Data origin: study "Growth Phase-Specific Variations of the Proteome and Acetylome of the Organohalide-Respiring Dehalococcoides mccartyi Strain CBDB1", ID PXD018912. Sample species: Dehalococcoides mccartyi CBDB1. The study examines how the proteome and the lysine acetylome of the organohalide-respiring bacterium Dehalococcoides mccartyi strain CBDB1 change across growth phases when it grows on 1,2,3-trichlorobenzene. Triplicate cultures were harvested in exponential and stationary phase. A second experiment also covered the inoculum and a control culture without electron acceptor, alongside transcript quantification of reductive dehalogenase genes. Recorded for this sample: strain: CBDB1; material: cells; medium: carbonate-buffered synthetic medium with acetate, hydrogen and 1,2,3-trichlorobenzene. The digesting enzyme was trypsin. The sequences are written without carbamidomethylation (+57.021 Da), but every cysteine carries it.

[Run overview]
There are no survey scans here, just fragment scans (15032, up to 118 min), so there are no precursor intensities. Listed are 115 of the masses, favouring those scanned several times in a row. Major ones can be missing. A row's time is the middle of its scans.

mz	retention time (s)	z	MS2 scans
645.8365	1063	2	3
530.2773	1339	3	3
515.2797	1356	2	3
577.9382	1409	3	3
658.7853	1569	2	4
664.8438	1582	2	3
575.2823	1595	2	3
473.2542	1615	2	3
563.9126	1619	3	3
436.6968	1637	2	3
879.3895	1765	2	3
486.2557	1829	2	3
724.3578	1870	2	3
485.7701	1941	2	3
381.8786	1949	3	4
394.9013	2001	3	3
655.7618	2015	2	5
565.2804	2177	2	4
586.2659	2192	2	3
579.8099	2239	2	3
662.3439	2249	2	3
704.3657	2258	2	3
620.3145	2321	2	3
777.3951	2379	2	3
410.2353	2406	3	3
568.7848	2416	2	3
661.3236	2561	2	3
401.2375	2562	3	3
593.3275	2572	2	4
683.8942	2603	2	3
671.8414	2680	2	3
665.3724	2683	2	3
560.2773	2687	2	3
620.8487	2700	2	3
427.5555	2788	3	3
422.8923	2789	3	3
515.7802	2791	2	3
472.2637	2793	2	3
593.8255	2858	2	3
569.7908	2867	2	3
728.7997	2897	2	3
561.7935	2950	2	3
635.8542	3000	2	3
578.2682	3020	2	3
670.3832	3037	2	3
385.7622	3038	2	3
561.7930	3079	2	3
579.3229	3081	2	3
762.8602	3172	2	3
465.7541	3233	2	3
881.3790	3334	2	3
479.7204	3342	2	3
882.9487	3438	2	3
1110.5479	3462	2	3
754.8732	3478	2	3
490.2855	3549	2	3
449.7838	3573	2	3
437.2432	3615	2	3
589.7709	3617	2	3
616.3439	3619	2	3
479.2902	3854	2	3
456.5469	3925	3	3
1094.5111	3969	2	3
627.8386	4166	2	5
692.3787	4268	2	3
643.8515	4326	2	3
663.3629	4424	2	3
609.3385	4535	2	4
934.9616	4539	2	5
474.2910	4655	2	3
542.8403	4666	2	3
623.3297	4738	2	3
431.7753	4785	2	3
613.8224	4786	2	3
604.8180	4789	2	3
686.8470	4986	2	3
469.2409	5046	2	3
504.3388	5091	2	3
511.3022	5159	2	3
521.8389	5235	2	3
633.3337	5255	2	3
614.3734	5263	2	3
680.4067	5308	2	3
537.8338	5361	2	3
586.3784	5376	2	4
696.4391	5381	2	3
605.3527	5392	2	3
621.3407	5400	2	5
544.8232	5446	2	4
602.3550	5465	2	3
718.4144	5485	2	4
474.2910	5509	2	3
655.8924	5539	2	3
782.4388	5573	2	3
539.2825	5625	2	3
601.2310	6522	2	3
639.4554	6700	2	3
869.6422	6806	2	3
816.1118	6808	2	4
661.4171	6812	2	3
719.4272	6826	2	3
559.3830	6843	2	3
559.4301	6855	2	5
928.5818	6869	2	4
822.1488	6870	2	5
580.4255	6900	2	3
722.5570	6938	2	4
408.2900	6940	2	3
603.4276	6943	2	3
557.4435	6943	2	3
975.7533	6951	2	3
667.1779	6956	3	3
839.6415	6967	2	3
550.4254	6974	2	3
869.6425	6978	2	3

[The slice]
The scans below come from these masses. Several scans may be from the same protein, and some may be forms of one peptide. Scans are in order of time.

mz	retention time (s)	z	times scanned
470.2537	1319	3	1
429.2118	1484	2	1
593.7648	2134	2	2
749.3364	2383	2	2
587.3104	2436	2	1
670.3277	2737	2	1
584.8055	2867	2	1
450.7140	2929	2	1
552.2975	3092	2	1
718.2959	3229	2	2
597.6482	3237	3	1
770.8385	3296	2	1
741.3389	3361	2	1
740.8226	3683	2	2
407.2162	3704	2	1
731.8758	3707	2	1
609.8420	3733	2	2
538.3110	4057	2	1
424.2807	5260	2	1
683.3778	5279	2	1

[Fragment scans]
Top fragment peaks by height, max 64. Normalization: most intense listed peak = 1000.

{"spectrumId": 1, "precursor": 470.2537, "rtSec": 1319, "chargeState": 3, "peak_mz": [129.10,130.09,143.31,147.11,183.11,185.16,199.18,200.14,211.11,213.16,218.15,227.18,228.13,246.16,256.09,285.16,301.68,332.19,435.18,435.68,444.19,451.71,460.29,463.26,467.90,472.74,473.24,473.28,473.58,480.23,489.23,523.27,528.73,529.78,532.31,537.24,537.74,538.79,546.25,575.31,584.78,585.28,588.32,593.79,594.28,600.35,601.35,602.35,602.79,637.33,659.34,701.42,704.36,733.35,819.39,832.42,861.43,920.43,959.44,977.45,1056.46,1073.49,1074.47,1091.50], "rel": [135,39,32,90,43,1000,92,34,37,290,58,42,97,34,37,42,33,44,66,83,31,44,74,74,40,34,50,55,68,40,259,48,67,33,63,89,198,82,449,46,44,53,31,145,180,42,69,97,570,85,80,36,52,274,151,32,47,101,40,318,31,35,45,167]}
Proposed peptides: no peptide assigned

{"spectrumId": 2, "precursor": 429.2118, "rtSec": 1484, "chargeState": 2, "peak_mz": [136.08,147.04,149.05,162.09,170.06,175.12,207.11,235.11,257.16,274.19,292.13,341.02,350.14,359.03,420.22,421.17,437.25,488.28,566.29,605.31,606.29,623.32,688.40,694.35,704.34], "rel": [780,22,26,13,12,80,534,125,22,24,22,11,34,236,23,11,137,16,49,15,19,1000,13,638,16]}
Proposed peptides: {"YAGEYVR": "99%"}
From: Large ribosomal subunit protein uL6 (rplF, Q3ZZN4)
Peak annotations:
| m/z | ion |
|---|---|
| 136.08 | Imm-Y |
| 175.12 | y1 |
| 207.11 | a2 |
| 235.11 | b2 |
| 257.16 | y2-NH3 |
| 274.19 | y2 |
| 292.13 | b3 |
| 350.14 | int. GEY |
| 420.22 | y3-NH3 |
| 421.17 | b4 |
| 437.25 | y3 |
| 566.29 | y4 |
| 605.31 | y5-H2O |
| 606.29 | y5-NH3 |
| 623.32 | y5 |
| 694.35 | y6 |

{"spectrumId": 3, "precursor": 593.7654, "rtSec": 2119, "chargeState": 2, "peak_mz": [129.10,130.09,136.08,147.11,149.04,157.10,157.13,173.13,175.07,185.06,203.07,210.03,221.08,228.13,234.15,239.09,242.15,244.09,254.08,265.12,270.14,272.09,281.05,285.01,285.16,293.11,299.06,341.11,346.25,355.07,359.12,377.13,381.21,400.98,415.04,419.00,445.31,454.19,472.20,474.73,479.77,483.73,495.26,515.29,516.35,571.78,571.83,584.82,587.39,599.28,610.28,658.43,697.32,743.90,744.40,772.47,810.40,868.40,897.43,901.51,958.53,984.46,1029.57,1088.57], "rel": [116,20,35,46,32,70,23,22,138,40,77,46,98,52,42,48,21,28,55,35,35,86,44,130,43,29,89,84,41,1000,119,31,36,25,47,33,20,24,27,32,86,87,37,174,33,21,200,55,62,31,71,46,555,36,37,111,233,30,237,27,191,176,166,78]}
Proposed peptides: {"DSSSISDNFSK": "99%"}
From: Cell division protein FtsZ (CVH13_01280, A0A2J1DVC5)
Peak annotations:
| m/z | ion |
|---|---|
| 129.10 | y1-H2O |
| 130.09 | y1-NH3 |
| 147.11 | y1 |
| 175.07 | a2 |
| 185.06 | b2-H2O |
| 203.07 | b2 |
| 234.15 | y2 |
| 272.09 | b3-H2O |
| 359.12 | b4-H2O |
| 377.13 | b4 |
| 381.21 | y3 |
| 472.20 | b5-H2O |
| 483.73 | y9-H2O^2+ |
| 495.26 | y4 |
| 610.28 | y5 |
| 697.32 | y6 |
| 810.40 | y7 |
| 897.43 | y8 |
| 984.46 | y9 |

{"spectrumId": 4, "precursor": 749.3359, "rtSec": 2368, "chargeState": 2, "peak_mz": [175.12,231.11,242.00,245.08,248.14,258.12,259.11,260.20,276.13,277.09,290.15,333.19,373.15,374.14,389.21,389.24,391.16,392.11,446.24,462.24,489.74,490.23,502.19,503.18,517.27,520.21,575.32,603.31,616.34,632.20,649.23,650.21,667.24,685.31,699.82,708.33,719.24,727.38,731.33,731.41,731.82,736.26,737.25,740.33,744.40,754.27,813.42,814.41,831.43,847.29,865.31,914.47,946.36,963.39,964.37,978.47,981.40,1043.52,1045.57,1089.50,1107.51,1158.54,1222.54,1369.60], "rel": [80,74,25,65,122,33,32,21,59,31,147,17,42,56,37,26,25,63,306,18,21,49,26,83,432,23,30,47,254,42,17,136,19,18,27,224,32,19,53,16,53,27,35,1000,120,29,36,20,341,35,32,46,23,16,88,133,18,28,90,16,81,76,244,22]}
Proposed peptides: {"QFDEM[Oxidation]SQVAGVDR": "99%"}
From: Large ribosomal subunit protein bL35 (rpmI, Q3ZXB7)
Peak annotations:
| m/z | ion |
|---|---|
| 175.12 | y1 |
| 245.08 | int. DE |
| 248.14 | a2 |
| 258.12 | b2-H2O |
| 259.11 | b2-NH3 |
| 276.13 | b2 |
| 277.09 | int. EM[Oxidation] |
| 290.15 | y2 |
| 373.15 | b3-H2O |
| 374.14 | b3-NH3 |
| 389.21 | y3 |
| 391.16 | b3 |
| 392.11 | int. DEM[Oxidation] |
| 446.24 | y4 |
| 489.74 | y9^2+ |
| 502.19 | b4-H2O |
| 503.18 | b4-NH3 |
| 517.27 | y5 |
| 520.21 | b4 |
| 616.34 | y6 |
| 649.23 | b5-H2O |
| 650.21 | b5-NH3 |
| 667.24 | b5 |
| 685.31 | y12^2+ |
| 727.38 | y7-NH3 |
| 736.26 | b6-H2O |
| 737.25 | b6-NH3 |
| 740.33 | parent-H2O^2+ |
| 744.40 | y7 |
| 754.27 | b6 |
| 813.42 | y8-H2O |
| 814.41 | y8-NH3 |
| 831.43 | y8 |
| 865.31 | b7-NH3 |
| 914.47 | y9-CH4SO |
| 963.39 | b8-H2O |
| 964.37 | b8-NH3 |
| 978.47 | y9 |
| 981.40 | b8 |
| 1043.52 | y10-CH4SO |
| 1089.50 | y10-H2O |
| 1107.51 | y10 |
| 1158.54 | y11-CH4SO |
| 1222.54 | y11 |
| 1369.60 | y12 |

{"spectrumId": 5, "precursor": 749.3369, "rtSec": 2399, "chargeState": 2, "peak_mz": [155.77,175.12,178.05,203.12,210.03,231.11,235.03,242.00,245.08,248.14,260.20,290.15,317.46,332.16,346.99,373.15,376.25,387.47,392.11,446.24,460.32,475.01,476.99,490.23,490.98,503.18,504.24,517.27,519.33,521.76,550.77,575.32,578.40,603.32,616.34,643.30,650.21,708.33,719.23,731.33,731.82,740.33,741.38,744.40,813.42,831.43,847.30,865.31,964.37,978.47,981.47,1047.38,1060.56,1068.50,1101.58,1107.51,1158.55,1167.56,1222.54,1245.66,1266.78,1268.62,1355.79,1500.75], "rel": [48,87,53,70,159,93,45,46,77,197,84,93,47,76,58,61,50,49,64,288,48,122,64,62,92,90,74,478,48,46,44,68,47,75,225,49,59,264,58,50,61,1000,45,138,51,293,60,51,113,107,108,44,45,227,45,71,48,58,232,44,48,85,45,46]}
Same precursor as scan 4. The peaks in common include that scan's y4, y5, y6, y7, y8, y9, y10 and y11.
Proposed peptides: {"QFDEM[Oxidation]SQVAGVDR": "99%"}
From: Large ribosomal subunit protein bL35 (rpmI, Q3ZXB7)
Peak annotations:
| m/z | ion |
|---|---|
| 175.12 | y1 |
| 245.08 | int. DE |
| 248.14 | a2 |
| 290.15 | y2 |
| 373.15 | b3-H2O |
| 392.11 | int. DEM[Oxidation] |
| 446.24 | y4 |
| 503.18 | b4-NH3 |
| 517.27 | y5 |
| 616.34 | y6 |
| 650.21 | b5-NH3 |
| 740.33 | parent-H2O^2+ |
| 744.40 | y7 |
| 813.42 | y8-H2O |
| 831.43 | y8 |
| 865.31 | b7-NH3 |
| 964.37 | b8-NH3 |
| 978.47 | y9 |
| 1107.51 | y10 |
| 1158.55 | y11-CH4SO |
| 1222.54 | y11 |

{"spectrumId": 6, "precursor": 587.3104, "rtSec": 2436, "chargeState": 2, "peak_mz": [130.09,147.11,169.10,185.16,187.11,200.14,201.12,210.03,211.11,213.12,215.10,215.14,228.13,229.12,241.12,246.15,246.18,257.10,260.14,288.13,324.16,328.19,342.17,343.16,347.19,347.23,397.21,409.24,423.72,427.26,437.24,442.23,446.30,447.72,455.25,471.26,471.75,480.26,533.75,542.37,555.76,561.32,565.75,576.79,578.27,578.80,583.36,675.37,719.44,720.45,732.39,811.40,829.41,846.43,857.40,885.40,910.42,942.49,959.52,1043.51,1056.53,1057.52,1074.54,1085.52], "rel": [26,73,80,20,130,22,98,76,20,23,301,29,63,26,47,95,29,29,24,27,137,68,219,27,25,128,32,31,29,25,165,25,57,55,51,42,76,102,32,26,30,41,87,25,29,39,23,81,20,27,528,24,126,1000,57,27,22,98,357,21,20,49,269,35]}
Proposed peptides: {"VDINGNDVTVK": "99%"}
From: Large ribosomal subunit protein uL6 (rplF, Q3ZZN4)
Peak annotations:
| m/z | ion |
|---|---|
| 130.09 | y1-NH3 |
| 147.11 | y1 |
| 187.11 | a2 |
| 200.14 | int. IN-CO |
| 201.12 | int. VT |
| 215.10 | b2 |
| 228.13 | int. IN |
| 229.12 | int. DI |
| 246.18 | y2 |
| 328.19 | b3 |
| 343.16 | int. DIN |
| 347.23 | y3 |
| 423.72 | y8^2+ |
| 442.23 | b4 |
| 446.30 | y4 |
| 471.26 | y9-H2O^2+ |
| 471.75 | y9-NH3^2+ |
| 480.26 | y9^2+ |
| 561.32 | y5 |
| 578.80 | parent-NH3^2+ |
| 675.37 | y6 |
| 732.39 | y7 |
| 829.41 | y8-NH3 |
| 846.43 | y8 |
| 910.42 | b9-H2O |
| 942.49 | y9-NH3 |
| 959.52 | y9 |
| 1056.53 | y10-H2O |
| 1057.52 | y10-NH3 |
| 1074.54 | y10 |

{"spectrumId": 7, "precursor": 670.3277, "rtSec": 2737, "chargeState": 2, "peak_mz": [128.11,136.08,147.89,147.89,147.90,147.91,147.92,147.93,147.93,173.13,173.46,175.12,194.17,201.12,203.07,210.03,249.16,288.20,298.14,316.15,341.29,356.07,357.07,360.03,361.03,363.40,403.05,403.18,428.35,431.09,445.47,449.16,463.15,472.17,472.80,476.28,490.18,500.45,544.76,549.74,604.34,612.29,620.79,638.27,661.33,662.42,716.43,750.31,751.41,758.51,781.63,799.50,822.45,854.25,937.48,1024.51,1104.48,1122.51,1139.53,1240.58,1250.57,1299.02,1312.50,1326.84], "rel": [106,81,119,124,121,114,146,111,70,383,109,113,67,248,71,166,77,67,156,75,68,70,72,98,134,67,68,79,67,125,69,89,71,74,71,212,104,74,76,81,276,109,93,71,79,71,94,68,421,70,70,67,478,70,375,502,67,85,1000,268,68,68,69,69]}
Proposed peptides: {"VTDSDAFQSTLR": "99%"}
From: CRISPR-associated protein (cbdbA1519, A0A916KNC9)
Peak annotations:
| m/z | ion |
|---|---|
| 173.13 | a2 |
| 175.12 | y1 |
| 201.12 | b2 |
| 203.07 | int. DS |
| 288.20 | y2 |
| 298.14 | b3-H2O |
| 316.15 | b3 |
| 403.18 | b4 |
| 476.28 | y4 |
| 604.34 | y5 |
| 620.79 | y11^2+ |
| 661.33 | parent-H2O^2+ |
| 751.41 | y6 |
| 822.45 | y7 |
| 937.48 | y8 |
| 1024.51 | y9 |
| 1122.51 | y10-NH3 |
| 1139.53 | y10 |
| 1240.58 | y11 |

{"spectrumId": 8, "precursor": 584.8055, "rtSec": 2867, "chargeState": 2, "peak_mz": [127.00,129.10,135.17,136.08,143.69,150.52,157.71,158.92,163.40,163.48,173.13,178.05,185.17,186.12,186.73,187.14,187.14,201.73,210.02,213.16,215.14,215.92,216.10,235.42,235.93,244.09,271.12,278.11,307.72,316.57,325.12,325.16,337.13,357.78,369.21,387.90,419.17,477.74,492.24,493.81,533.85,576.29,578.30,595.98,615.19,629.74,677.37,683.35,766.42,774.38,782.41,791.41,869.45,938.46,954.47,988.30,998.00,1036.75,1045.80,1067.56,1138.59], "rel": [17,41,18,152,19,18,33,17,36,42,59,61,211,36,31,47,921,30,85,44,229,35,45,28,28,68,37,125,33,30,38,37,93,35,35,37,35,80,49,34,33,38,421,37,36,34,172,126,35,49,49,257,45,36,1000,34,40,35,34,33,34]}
Proposed peptides: {"TIYNVGTCLK": "99%"}
From: Cell division protein FtsZ (CVH13_01280, A0A2J1DVC5)
Peak annotations:
| m/z | ion |
|---|---|
| 129.10 | y1-H2O |
| 136.08 | Imm-Y |
| 187.14 | a2 |
| 215.14 | b2 |
| 278.11 | int. YN |
| 477.74 | y8^2+ |
| 492.24 | b4 |
| 576.29 | parent-NH3^2+ |
| 578.30 | y5 |
| 677.37 | y6 |
| 774.38 | y7-NH3 |
| 791.41 | y7 |
| 954.47 | y8 |
| 1067.56 | y9 |

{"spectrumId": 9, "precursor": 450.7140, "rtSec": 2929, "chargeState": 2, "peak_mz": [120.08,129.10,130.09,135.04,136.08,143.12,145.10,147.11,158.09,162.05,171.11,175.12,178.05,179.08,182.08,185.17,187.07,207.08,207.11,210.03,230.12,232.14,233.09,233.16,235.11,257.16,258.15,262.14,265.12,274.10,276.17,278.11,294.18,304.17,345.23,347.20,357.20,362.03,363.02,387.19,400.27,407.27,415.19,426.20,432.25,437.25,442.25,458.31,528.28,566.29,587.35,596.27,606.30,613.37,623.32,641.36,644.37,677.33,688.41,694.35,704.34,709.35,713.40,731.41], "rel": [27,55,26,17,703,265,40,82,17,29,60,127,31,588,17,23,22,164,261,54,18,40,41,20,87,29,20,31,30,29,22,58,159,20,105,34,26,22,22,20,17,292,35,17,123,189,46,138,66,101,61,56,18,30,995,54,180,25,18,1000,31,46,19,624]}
Relative to scan 2, the neutral mass is about 43.00 Da heavier. Recurring here: scan 2's y1, y3, y4, y5 and y6. Shifted by that mass: that scan's b2 to 278.11.
Proposed peptides: {"[Carbamyl]-YAGEYVR": "85%", "none of these": "15%"}
From: Large ribosomal subunit protein uL6 (rplF, Q3ZZN4)
Peak annotations:
| m/z | ion |
|---|---|
| 136.08 | Imm-Y |
| 158.09 | y1-NH3 |
| 175.12 | y1 |
| 179.08 | a1 |
| 187.07 | int. GE |
| 207.08 | b1 |
| 257.16 | y2-NH3 |
| 278.11 | b2 |
| 437.25 | y3 |
| 566.29 | y4 |
| 623.32 | y5 |
| 677.33 | y6-NH3 |
| 694.35 | y6 |

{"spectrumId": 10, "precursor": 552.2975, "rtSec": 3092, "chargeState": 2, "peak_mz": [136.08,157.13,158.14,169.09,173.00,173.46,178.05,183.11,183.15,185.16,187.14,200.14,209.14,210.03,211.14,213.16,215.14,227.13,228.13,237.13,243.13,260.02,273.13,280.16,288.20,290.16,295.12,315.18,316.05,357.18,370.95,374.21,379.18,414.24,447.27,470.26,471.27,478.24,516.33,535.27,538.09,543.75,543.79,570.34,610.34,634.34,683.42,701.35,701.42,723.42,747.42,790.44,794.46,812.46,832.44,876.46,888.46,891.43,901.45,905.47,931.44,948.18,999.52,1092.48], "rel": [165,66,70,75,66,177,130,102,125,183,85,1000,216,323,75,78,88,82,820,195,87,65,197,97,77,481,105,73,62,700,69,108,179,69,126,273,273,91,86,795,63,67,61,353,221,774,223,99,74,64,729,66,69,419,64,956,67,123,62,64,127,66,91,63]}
Proposed peptides: {"NLEIVGVGM[Oxidation]R": "99%"}
From: Large ribosomal subunit protein uL6 (rplF, Q3ZZN4)
Peak annotations:
| m/z | ion |
|---|---|
| 185.16 | int. IV-CO |
| 200.14 | a2 |
| 213.16 | int. IV |
| 215.14 | int. LE-CO |
| 228.13 | b2 |
| 243.13 | int. LE |
| 315.18 | y3-CH4SO |
| 357.18 | b3 |
| 379.18 | y3 |
| 470.26 | b4 |
| 471.27 | y5-CH4SO |
| 478.24 | y4 |
| 535.27 | y5 |
| 543.79 | parent-NH3^2+ |
| 570.34 | y6-CH4SO |
| 634.34 | y6 |
| 683.42 | y7-CH4SO |
| 747.42 | y7 |
| 812.46 | y8-CH4SO |
| 876.46 | y8 |

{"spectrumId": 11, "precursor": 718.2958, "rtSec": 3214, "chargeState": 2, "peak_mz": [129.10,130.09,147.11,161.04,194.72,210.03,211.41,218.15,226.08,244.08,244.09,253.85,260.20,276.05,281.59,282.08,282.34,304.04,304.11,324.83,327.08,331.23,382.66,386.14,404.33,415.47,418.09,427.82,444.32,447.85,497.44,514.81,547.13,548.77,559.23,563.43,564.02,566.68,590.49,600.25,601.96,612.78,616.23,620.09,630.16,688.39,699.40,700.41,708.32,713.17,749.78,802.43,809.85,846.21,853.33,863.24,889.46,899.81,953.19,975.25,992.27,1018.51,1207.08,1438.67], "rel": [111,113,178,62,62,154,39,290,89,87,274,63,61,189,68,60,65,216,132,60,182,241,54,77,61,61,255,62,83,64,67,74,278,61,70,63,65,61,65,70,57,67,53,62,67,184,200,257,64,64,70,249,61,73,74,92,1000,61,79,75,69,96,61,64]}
Proposed peptides: none found

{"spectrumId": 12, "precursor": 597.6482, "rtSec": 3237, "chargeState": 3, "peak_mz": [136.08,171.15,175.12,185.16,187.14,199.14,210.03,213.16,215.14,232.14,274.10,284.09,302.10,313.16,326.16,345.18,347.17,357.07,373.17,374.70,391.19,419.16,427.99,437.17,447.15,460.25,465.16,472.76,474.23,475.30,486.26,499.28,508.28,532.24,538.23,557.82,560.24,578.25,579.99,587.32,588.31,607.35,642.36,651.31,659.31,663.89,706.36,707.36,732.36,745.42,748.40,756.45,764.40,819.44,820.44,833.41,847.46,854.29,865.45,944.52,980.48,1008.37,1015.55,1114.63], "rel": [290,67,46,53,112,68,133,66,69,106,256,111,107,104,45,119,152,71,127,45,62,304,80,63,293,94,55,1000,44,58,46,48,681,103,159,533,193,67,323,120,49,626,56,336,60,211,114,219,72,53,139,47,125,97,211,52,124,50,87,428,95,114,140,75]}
Proposed peptides: {"EGDYLVVAPVGTDKATR": "99%"}
From: Large ribosomal subunit protein uL6 (rplF, Q3ZZN4)
Peak annotations:
| m/z | ion |
|---|---|
| 136.08 | Imm-Y |
| 171.15 | int. VV-CO |
| 175.12 | y1 |
| 185.16 | int. LV-CO |
| 199.14 | int. VV |
| 213.16 | int. LV |
| 274.10 | a3 |
| 284.09 | b3-H2O |
| 302.10 | b3 |
| 345.18 | int. TDK |
| 373.17 | int. VGTD |
| 374.70 | y7^2+ |
| 437.17 | a4 |
| 447.15 | b4-H2O |
| 465.16 | b4 |
| 472.76 | y9^2+ |
| 475.30 | y4 |
| 499.28 | y10-H2O^2+ |
| 508.28 | y10^2+ |
| 557.82 | y11^2+ |
| 560.24 | b5-H2O |
| 578.25 | b5 |
| 607.35 | y12^2+ |
| 659.31 | b6-H2O |
| 663.89 | y13^2+ |
| 745.42 | y14^2+ |
| 748.40 | y7 |
| 847.46 | y8 |
| 944.52 | y9 |
| 1015.55 | y10 |
| 1114.63 | y11 |

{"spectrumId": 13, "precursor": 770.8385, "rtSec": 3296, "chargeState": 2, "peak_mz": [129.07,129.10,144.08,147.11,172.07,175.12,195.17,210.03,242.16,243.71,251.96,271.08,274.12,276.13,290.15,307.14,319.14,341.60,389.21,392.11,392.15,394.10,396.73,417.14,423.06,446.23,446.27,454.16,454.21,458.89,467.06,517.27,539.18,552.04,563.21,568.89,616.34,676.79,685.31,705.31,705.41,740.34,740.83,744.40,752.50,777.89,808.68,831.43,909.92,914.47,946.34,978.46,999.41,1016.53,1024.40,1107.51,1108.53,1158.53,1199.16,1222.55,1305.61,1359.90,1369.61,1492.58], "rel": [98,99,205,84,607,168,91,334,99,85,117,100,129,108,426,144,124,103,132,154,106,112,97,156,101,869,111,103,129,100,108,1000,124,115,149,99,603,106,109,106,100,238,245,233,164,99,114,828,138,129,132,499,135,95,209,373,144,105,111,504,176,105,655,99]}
Against scan 5, this peptide measures about 43.00 Da heavier. Shared peaks include that scan's y4, y5, y6, y7, y8, y9, y10 and y11.
Proposed peptides: {"[Carbamyl]-QFDEM[Oxidation]SQVAGVDR": "90%"}
From: Large ribosomal subunit protein bL35 (rpmI, Q3ZXB7)
Peak annotations:
| m/z | ion |
|---|---|
| 129.07 | int. AG |
| 144.08 | a1 |
| 172.07 | b1 |
| 175.12 | y1 |
| 290.15 | y2 |
| 319.14 | b2 |
| 389.21 | y3 |
| 392.11 | int. DEM[Oxidation] |
| 392.15 | int. FDE |
| 417.14 | b3-NH3 |
| 446.23 | y4 |
| 517.27 | y5 |
| 539.18 | int. FDEM[Oxidation] |
| 563.21 | b4 |
| 616.34 | y6 |
| 676.79 | y12-NH3^2+ |
| 685.31 | y12^2+ |
| 744.40 | y7 |
| 831.43 | y8 |
| 914.47 | y9-CH4SO |
| 978.46 | y9 |
| 1024.40 | b8 |
| 1107.51 | y10 |
| 1222.55 | y11 |
| 1305.61 | y12-CH4SO |
| 1369.61 | y12 |

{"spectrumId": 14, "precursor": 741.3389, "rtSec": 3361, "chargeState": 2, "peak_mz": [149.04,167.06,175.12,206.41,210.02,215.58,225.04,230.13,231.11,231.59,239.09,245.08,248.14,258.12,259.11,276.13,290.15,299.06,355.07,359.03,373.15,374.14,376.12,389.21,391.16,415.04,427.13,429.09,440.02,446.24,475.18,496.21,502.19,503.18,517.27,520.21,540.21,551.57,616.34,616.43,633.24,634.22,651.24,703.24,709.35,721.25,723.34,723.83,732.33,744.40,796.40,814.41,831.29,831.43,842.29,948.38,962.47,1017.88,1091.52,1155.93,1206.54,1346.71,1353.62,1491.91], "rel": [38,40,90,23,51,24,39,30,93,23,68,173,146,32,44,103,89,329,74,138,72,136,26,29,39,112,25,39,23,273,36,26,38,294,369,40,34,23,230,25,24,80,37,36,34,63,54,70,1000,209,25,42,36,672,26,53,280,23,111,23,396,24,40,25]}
Relative to scan 4, the neutral mass is about 15.99 Da lighter. Shared peaks include scan 4's y1, y2, y3, y4, y5, y6, y7 and y8. Moved by the same mass: scan 4's b5 to 651.24, y9 to 962.47, y10 to 1091.52, y11 to 1206.54, y12 to 1353.62.
Proposed peptides: {"QFDEMSQVAGVDR": "99%"}
From: Large ribosomal subunit protein bL35 (rpmI, Q3ZXB7)
Peak annotations:
| m/z | ion |
|---|---|
| 175.12 | y1 |
| 245.08 | int. DE |
| 248.14 | a2 |
| 258.12 | b2-H2O |
| 259.11 | b2-NH3 |
| 276.13 | b2 |
| 290.15 | y2 |
| 373.15 | b3-H2O |
| 374.14 | b3-NH3 |
| 376.12 | int. DEM |
| 389.21 | y3 |
| 391.16 | b3 |
| 446.24 | y4 |
| 502.19 | b4-H2O |
| 503.18 | b4-NH3 |
| 517.27 | y5 |
| 520.21 | b4 |
| 616.34 | y6 |
| 633.24 | b5-H2O |
| 634.22 | b5-NH3 |
| 651.24 | b5 |
| 721.25 | b6-NH3 |
| 732.33 | parent-H2O^2+ |
| 744.40 | y7 |
| 814.41 | y8-NH3 |
| 831.43 | y8 |
| 948.38 | b8-NH3 |
| 962.47 | y9 |
| 1091.52 | y10 |
| 1206.54 | y11 |
| 1353.62 | y12 |

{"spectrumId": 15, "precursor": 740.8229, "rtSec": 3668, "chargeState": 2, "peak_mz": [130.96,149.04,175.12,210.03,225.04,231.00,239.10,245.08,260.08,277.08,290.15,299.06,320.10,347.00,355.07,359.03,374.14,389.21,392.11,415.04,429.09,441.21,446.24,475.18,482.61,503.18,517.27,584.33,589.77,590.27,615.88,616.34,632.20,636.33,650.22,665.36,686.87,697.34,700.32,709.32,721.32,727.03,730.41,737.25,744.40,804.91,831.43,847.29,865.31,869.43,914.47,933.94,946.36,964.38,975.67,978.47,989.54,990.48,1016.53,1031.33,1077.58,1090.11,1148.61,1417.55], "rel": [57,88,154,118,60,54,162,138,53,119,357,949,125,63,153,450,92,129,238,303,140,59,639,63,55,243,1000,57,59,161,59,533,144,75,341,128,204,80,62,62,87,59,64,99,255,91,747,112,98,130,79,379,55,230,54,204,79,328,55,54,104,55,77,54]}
Relative to scan 4, this peptide measures about 17.03 Da lighter. The peaks in common include that scan's y2, y3, y4, y5, y6, y7, y8 and y9. Moved by the same mass: scan 4's b3 to 374.14, b4 to 503.18, b5 to 650.22, b6 to 737.25, b8 to 964.38.
Proposed peptides: {"[Gln->pyro-Glu]-QFDEM[Oxidation]SQVAGVDR": "99%"}
From: Large ribosomal subunit protein bL35 (rpmI, Q3ZXB7)
Peak annotations:
| m/z | ion |
|---|---|
| 175.12 | y1 |
| 245.08 | int. DE |
| 277.08 | int. EM[Oxidation] |
| 290.15 | y2 |
| 374.14 | b3 |
| 389.21 | y3 |
| 392.11 | int. DEM[Oxidation] |
| 446.24 | y4 |
| 475.18 | a4 |
| 503.18 | b4 |
| 517.27 | y5 |
| 616.34 | y6 |
| 632.20 | b5-H2O |
| 650.22 | b5 |
| 737.25 | b6 |
| 744.40 | y7 |
| 831.43 | y8 |
| 847.29 | b7-H2O |
| 865.31 | b7 |
| 914.47 | y9-CH4SO |
| 946.36 | b8-H2O |
| 964.38 | b8 |
| 978.47 | y9 |

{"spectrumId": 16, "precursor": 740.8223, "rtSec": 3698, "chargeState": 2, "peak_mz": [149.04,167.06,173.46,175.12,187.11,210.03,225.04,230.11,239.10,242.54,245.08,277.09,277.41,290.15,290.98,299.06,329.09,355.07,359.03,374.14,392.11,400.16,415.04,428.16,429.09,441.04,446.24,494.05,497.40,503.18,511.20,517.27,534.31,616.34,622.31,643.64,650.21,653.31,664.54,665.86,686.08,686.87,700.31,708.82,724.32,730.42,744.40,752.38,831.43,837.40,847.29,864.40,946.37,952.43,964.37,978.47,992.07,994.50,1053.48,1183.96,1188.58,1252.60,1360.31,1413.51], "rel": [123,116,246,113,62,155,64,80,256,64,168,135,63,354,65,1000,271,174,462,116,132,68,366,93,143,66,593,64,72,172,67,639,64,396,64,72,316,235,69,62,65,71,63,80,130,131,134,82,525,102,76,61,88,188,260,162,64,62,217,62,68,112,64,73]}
The same precursor as scan 15. The peaks in common include that scan's y1, y2, y4, y5, y6, y7, y8 and y9.
Proposed peptides: {"[Gln->pyro-Glu]-QFDEM[Oxidation]SQVAGVDR": "99%"}
From: Large ribosomal subunit protein bL35 (rpmI, Q3ZXB7)
Peak annotations:
| m/z | ion |
|---|---|
| 175.12 | y1 |
| 290.15 | y2 |
| 374.14 | b3 |
| 392.11 | int. DEM[Oxidation] |
| 446.24 | y4 |
| 503.18 | b4 |
| 517.27 | y5 |
| 616.34 | y6 |
| 650.21 | b5 |
| 708.82 | parent-CH4SO^2+ |
| 744.40 | y7 |
| 831.43 | y8 |
| 847.29 | b7-H2O |
| 946.37 | b8-H2O |
| 964.37 | b8 |
| 978.47 | y9 |
Probably mixed in: TQEELEVPSFM[Oxidation]R [z=2] - b2 230.11, y5 653.31, y6 752.38, y8 994.50, y10 1252.60

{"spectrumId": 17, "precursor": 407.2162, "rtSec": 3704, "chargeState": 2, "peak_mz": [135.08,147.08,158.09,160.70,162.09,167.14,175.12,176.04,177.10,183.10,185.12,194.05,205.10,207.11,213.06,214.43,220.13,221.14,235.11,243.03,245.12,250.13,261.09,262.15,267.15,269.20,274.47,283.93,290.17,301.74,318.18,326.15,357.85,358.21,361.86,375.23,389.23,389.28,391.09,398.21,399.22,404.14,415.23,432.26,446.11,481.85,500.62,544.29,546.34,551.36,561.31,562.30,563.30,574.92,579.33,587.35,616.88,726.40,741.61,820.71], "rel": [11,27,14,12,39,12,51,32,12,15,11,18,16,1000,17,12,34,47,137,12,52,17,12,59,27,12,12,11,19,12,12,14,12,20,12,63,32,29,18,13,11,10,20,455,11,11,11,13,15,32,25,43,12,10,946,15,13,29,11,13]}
Proposed peptides: {"SFFGLSR": "99%"}
From: Large ribosomal subunit protein uL6 (rplF, Q3ZZN4)
Peak annotations:
| m/z | ion |
|---|---|
| 158.09 | y1-NH3 |
| 175.12 | y1 |
| 177.10 | int. FG-CO |
| 205.10 | int. FG |
| 207.11 | a2 |
| 235.11 | b2 |
| 245.12 | y2-NH3 |
| 262.15 | y2 |
| 290.17 | y5^2+ |
| 318.18 | int. FGL |
| 358.21 | y3-NH3 |
| 375.23 | y3 |
| 398.21 | parent-H2O^2+ |
| 415.23 | y4-NH3 |
| 432.26 | y4 |
| 561.31 | y5-H2O |
| 562.30 | y5-NH3 |
| 579.33 | y5 |
| 726.40 | y6 |

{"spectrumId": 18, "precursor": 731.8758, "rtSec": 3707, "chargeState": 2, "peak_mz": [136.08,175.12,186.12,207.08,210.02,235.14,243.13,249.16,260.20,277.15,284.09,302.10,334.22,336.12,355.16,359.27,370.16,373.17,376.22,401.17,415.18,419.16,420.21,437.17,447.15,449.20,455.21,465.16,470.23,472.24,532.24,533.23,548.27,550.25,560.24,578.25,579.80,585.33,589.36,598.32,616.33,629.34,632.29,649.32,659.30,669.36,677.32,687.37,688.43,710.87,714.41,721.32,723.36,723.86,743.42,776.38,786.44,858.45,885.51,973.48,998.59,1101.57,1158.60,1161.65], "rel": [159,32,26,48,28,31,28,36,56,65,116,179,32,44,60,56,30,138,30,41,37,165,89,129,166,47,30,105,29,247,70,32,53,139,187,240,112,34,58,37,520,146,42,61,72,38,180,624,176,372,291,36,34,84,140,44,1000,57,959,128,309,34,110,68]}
Compared with scan 12, the neutral mass is about 328.19 Da lighter. Recurring here: that scan's b3, b4 and b5. Shifted by that mass: that scan's y7 to 420.21 (y4 here), y9 to 616.33 (y6 here), y10 to 687.37 (y7 here), y11 to 786.44 (y8 here).
Proposed peptides: {"EGDYLVVAPVGTDK": "99%"}
From: Large ribosomal subunit protein uL6 (rplF, Q3ZZN4)
Peak annotations:
| m/z | ion |
|---|---|
| 136.08 | Imm-Y |
| 249.16 | int. YL-CO |
| 277.15 | int. YL |
| 284.09 | b3-H2O |
| 302.10 | b3 |
| 336.12 | int. GDY |
| 373.17 | int. VGTD |
| 376.22 | int. YLV |
| 420.21 | y4 |
| 437.17 | a4 |
| 447.15 | b4-H2O |
| 449.20 | int. GDYL |
| 465.16 | b4 |
| 470.23 | int. PVGTD |
| 550.25 | a5 |
| 560.24 | b5-H2O |
| 578.25 | b5 |
| 598.32 | y6-H2O |
| 616.33 | y6 |
| 649.32 | a6 |
| 659.30 | b6-H2O |
| 669.36 | y7-H2O |
| 677.32 | b6 |
| 687.37 | y7 |
| 723.36 | parent-NH3^2+ |
| 776.38 | b7 |
| 786.44 | y8 |
| 885.51 | y9 |
| 998.59 | y10 |
| 1161.65 | y11 |

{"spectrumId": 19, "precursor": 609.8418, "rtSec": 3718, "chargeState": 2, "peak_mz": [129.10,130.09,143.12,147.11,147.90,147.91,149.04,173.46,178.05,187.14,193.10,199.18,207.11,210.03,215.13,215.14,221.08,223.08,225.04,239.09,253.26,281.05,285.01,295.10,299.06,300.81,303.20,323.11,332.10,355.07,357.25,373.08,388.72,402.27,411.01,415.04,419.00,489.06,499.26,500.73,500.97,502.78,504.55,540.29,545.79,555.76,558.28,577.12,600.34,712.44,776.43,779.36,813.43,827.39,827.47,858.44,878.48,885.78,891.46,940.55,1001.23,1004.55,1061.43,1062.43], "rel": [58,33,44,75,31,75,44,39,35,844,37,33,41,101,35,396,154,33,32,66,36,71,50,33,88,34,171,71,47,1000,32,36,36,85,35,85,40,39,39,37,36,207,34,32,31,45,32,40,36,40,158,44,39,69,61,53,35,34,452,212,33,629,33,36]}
Proposed peptides: {"TLLDNM[Oxidation]IVGVK": "99%"}
From: Large ribosomal subunit protein uL6 (rplF, Q3ZZN4)
Peak annotations:
| m/z | ion |
|---|---|
| 129.10 | y1-H2O |
| 130.09 | y1-NH3 |
| 147.11 | y1 |
| 187.14 | a2 |
| 215.14 | b2 |
| 303.20 | y3 |
| 388.72 | y7^2+ |
| 402.27 | y4 |
| 502.78 | y9^2+ |
| 712.44 | y7-CH4SO |
| 776.43 | y7 |
| 827.47 | y8-CH4SO |
| 891.46 | y8 |
| 940.55 | y9-CH4SO |
| 1004.55 | y9 |

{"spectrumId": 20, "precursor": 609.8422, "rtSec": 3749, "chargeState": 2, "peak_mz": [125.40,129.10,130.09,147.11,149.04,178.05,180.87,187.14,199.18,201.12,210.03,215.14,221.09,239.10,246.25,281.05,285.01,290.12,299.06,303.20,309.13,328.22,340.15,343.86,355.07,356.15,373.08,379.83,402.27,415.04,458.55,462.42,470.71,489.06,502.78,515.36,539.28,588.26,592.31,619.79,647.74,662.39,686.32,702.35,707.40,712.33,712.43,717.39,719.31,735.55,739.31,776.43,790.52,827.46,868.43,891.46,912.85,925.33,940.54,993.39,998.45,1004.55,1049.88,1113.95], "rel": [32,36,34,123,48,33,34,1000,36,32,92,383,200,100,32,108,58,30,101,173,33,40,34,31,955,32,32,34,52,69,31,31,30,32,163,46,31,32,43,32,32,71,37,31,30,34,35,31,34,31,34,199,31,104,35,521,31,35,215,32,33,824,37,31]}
Same precursor as scan 19. The peaks in common include that scan's b2, y1, y3, y4, y7, y8, y9 and y9^2+.
Proposed peptides: {"TLLDNM[Oxidation]IVGVK": "99%"}
From: Large ribosomal subunit protein uL6 (rplF, Q3ZZN4)
Peak annotations:
| m/z | ion |
|---|---|
| 129.10 | y1-H2O |
| 130.09 | y1-NH3 |
| 147.11 | y1 |
| 187.14 | a2 |
| 215.14 | b2 |
| 303.20 | y3 |
| 328.22 | b3 |
| 402.27 | y4 |
| 502.78 | y9^2+ |
| 515.36 | y5 |
| 539.28 | b5-H2O |
| 662.39 | y6 |
| 686.32 | b6-H2O |
| 712.43 | y7-CH4SO |
| 776.43 | y7 |
| 827.46 | y8-CH4SO |
| 891.46 | y8 |
| 940.54 | y9-CH4SO |
| 1004.55 | y9 |

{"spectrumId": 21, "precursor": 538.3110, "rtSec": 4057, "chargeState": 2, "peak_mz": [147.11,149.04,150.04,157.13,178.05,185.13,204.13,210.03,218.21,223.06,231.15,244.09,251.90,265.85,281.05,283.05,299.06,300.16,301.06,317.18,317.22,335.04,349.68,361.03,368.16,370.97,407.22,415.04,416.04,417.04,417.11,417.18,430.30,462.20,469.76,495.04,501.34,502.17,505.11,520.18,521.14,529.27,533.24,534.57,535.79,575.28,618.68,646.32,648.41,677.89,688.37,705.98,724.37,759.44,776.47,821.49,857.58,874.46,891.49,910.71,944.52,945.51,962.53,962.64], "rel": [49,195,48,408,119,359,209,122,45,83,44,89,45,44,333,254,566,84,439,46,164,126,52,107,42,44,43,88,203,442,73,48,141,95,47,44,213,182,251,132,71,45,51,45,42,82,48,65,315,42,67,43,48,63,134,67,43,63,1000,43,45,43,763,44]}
Proposed peptides: {"IADQFALLGK": "99%"}
From: Cell division protein FtsZ (CVH13_01280, A0A2J1DVC5)
Peak annotations:
| m/z | ion |
|---|---|
| 147.11 | y1 |
| 157.13 | a2 |
| 185.13 | b2 |
| 204.13 | y2 |
| 244.09 | int. DQ |
| 300.16 | b3 |
| 317.22 | y3 |
| 430.30 | y4 |
| 462.20 | int. ADQF |
| 501.34 | y5 |
| 575.28 | b5 |
| 646.32 | b6 |
| 648.41 | y6 |
| 759.44 | y7-NH3 |
| 776.47 | y7 |
| 874.46 | y8-NH3 |
| 891.49 | y8 |
| 944.52 | y9-H2O |
| 945.51 | y9-NH3 |
| 962.53 | y9 |

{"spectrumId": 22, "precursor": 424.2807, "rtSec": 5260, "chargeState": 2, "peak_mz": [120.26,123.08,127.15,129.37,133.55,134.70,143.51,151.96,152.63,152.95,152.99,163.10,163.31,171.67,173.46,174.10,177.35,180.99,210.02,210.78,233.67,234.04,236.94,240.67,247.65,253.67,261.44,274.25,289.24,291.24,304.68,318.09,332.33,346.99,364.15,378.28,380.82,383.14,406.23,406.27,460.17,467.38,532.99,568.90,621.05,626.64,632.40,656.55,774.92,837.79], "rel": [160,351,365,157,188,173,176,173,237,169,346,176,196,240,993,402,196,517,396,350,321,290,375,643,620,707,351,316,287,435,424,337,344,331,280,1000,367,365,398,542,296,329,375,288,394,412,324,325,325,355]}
Proposed peptides: not identified

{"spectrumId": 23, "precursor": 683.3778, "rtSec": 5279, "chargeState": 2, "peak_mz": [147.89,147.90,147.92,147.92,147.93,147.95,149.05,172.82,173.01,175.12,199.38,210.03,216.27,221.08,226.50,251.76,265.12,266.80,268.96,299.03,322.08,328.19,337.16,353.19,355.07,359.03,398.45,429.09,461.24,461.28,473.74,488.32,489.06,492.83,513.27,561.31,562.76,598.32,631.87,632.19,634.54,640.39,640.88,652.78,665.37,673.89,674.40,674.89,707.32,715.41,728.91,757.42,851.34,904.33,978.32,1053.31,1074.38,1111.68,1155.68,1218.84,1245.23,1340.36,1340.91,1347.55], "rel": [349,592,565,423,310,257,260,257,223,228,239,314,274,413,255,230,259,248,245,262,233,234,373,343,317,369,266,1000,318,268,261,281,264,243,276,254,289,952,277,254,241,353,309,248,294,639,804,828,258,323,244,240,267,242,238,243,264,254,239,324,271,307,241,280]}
Proposed peptides: unassigned

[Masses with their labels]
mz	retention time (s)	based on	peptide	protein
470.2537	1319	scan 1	unlabelled	-
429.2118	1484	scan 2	YAGEYVR	rplF
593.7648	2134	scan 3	DSSSISDNFSK	Cell division protein FtsZ (A0A2J1DVC5)
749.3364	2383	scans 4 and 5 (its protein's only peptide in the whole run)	QFDEM[Oxidation]SQVAGVDR	rpmI (rests on one peptide)
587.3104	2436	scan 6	VDINGNDVTVK	rplF
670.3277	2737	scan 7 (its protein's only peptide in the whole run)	VTDSDAFQSTLR	CRISPR-associated protein (A0A916KNC9) (rests on one peptide)
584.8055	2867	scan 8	TIYNVGTCLK	Cell division protein FtsZ (A0A2J1DVC5)
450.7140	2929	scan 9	[Carbamyl]-YAGEYVR	rplF
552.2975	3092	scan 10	NLEIVGVGM[Oxidation]R	rplF
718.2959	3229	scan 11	unlabelled	-
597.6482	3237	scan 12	EGDYLVVAPVGTDKATR	rplF
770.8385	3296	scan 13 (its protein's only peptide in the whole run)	[Carbamyl]-QFDEM[Oxidation]SQVAGVDR	rpmI (rests on one peptide)
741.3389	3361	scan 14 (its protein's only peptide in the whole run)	QFDEMSQVAGVDR	rpmI (rests on one peptide)
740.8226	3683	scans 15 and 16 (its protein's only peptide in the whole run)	[Gln->pyro-Glu]-QFDEM[Oxidation]SQVAGVDR	rpmI (rests on one peptide)
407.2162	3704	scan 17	SFFGLSR	rplF
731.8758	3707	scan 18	EGDYLVVAPVGTDK	rplF
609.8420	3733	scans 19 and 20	TLLDNM[Oxidation]IVGVK	rplF
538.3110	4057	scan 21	IADQFALLGK	Cell division protein FtsZ (A0A2J1DVC5)
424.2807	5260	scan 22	unlabelled	-
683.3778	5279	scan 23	unlabelled	-

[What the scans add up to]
- Scans 2, 6, 9, 10, 12, 17, 18, 19 and 20: 7 peptides of Large ribosomal subunit protein uL6 (rplF, Q3ZZN4). These scans cover residues 17-27, 46-80, 86-95 and 164-170 of its 182 residues.
- Scans 3, 8 and 21: 3 peptides of Cell division protein FtsZ (CVH13_01280, A0A2J1DVC5). These scans cover residues 12-21, 154-163 and 183-193 of its 346 residues.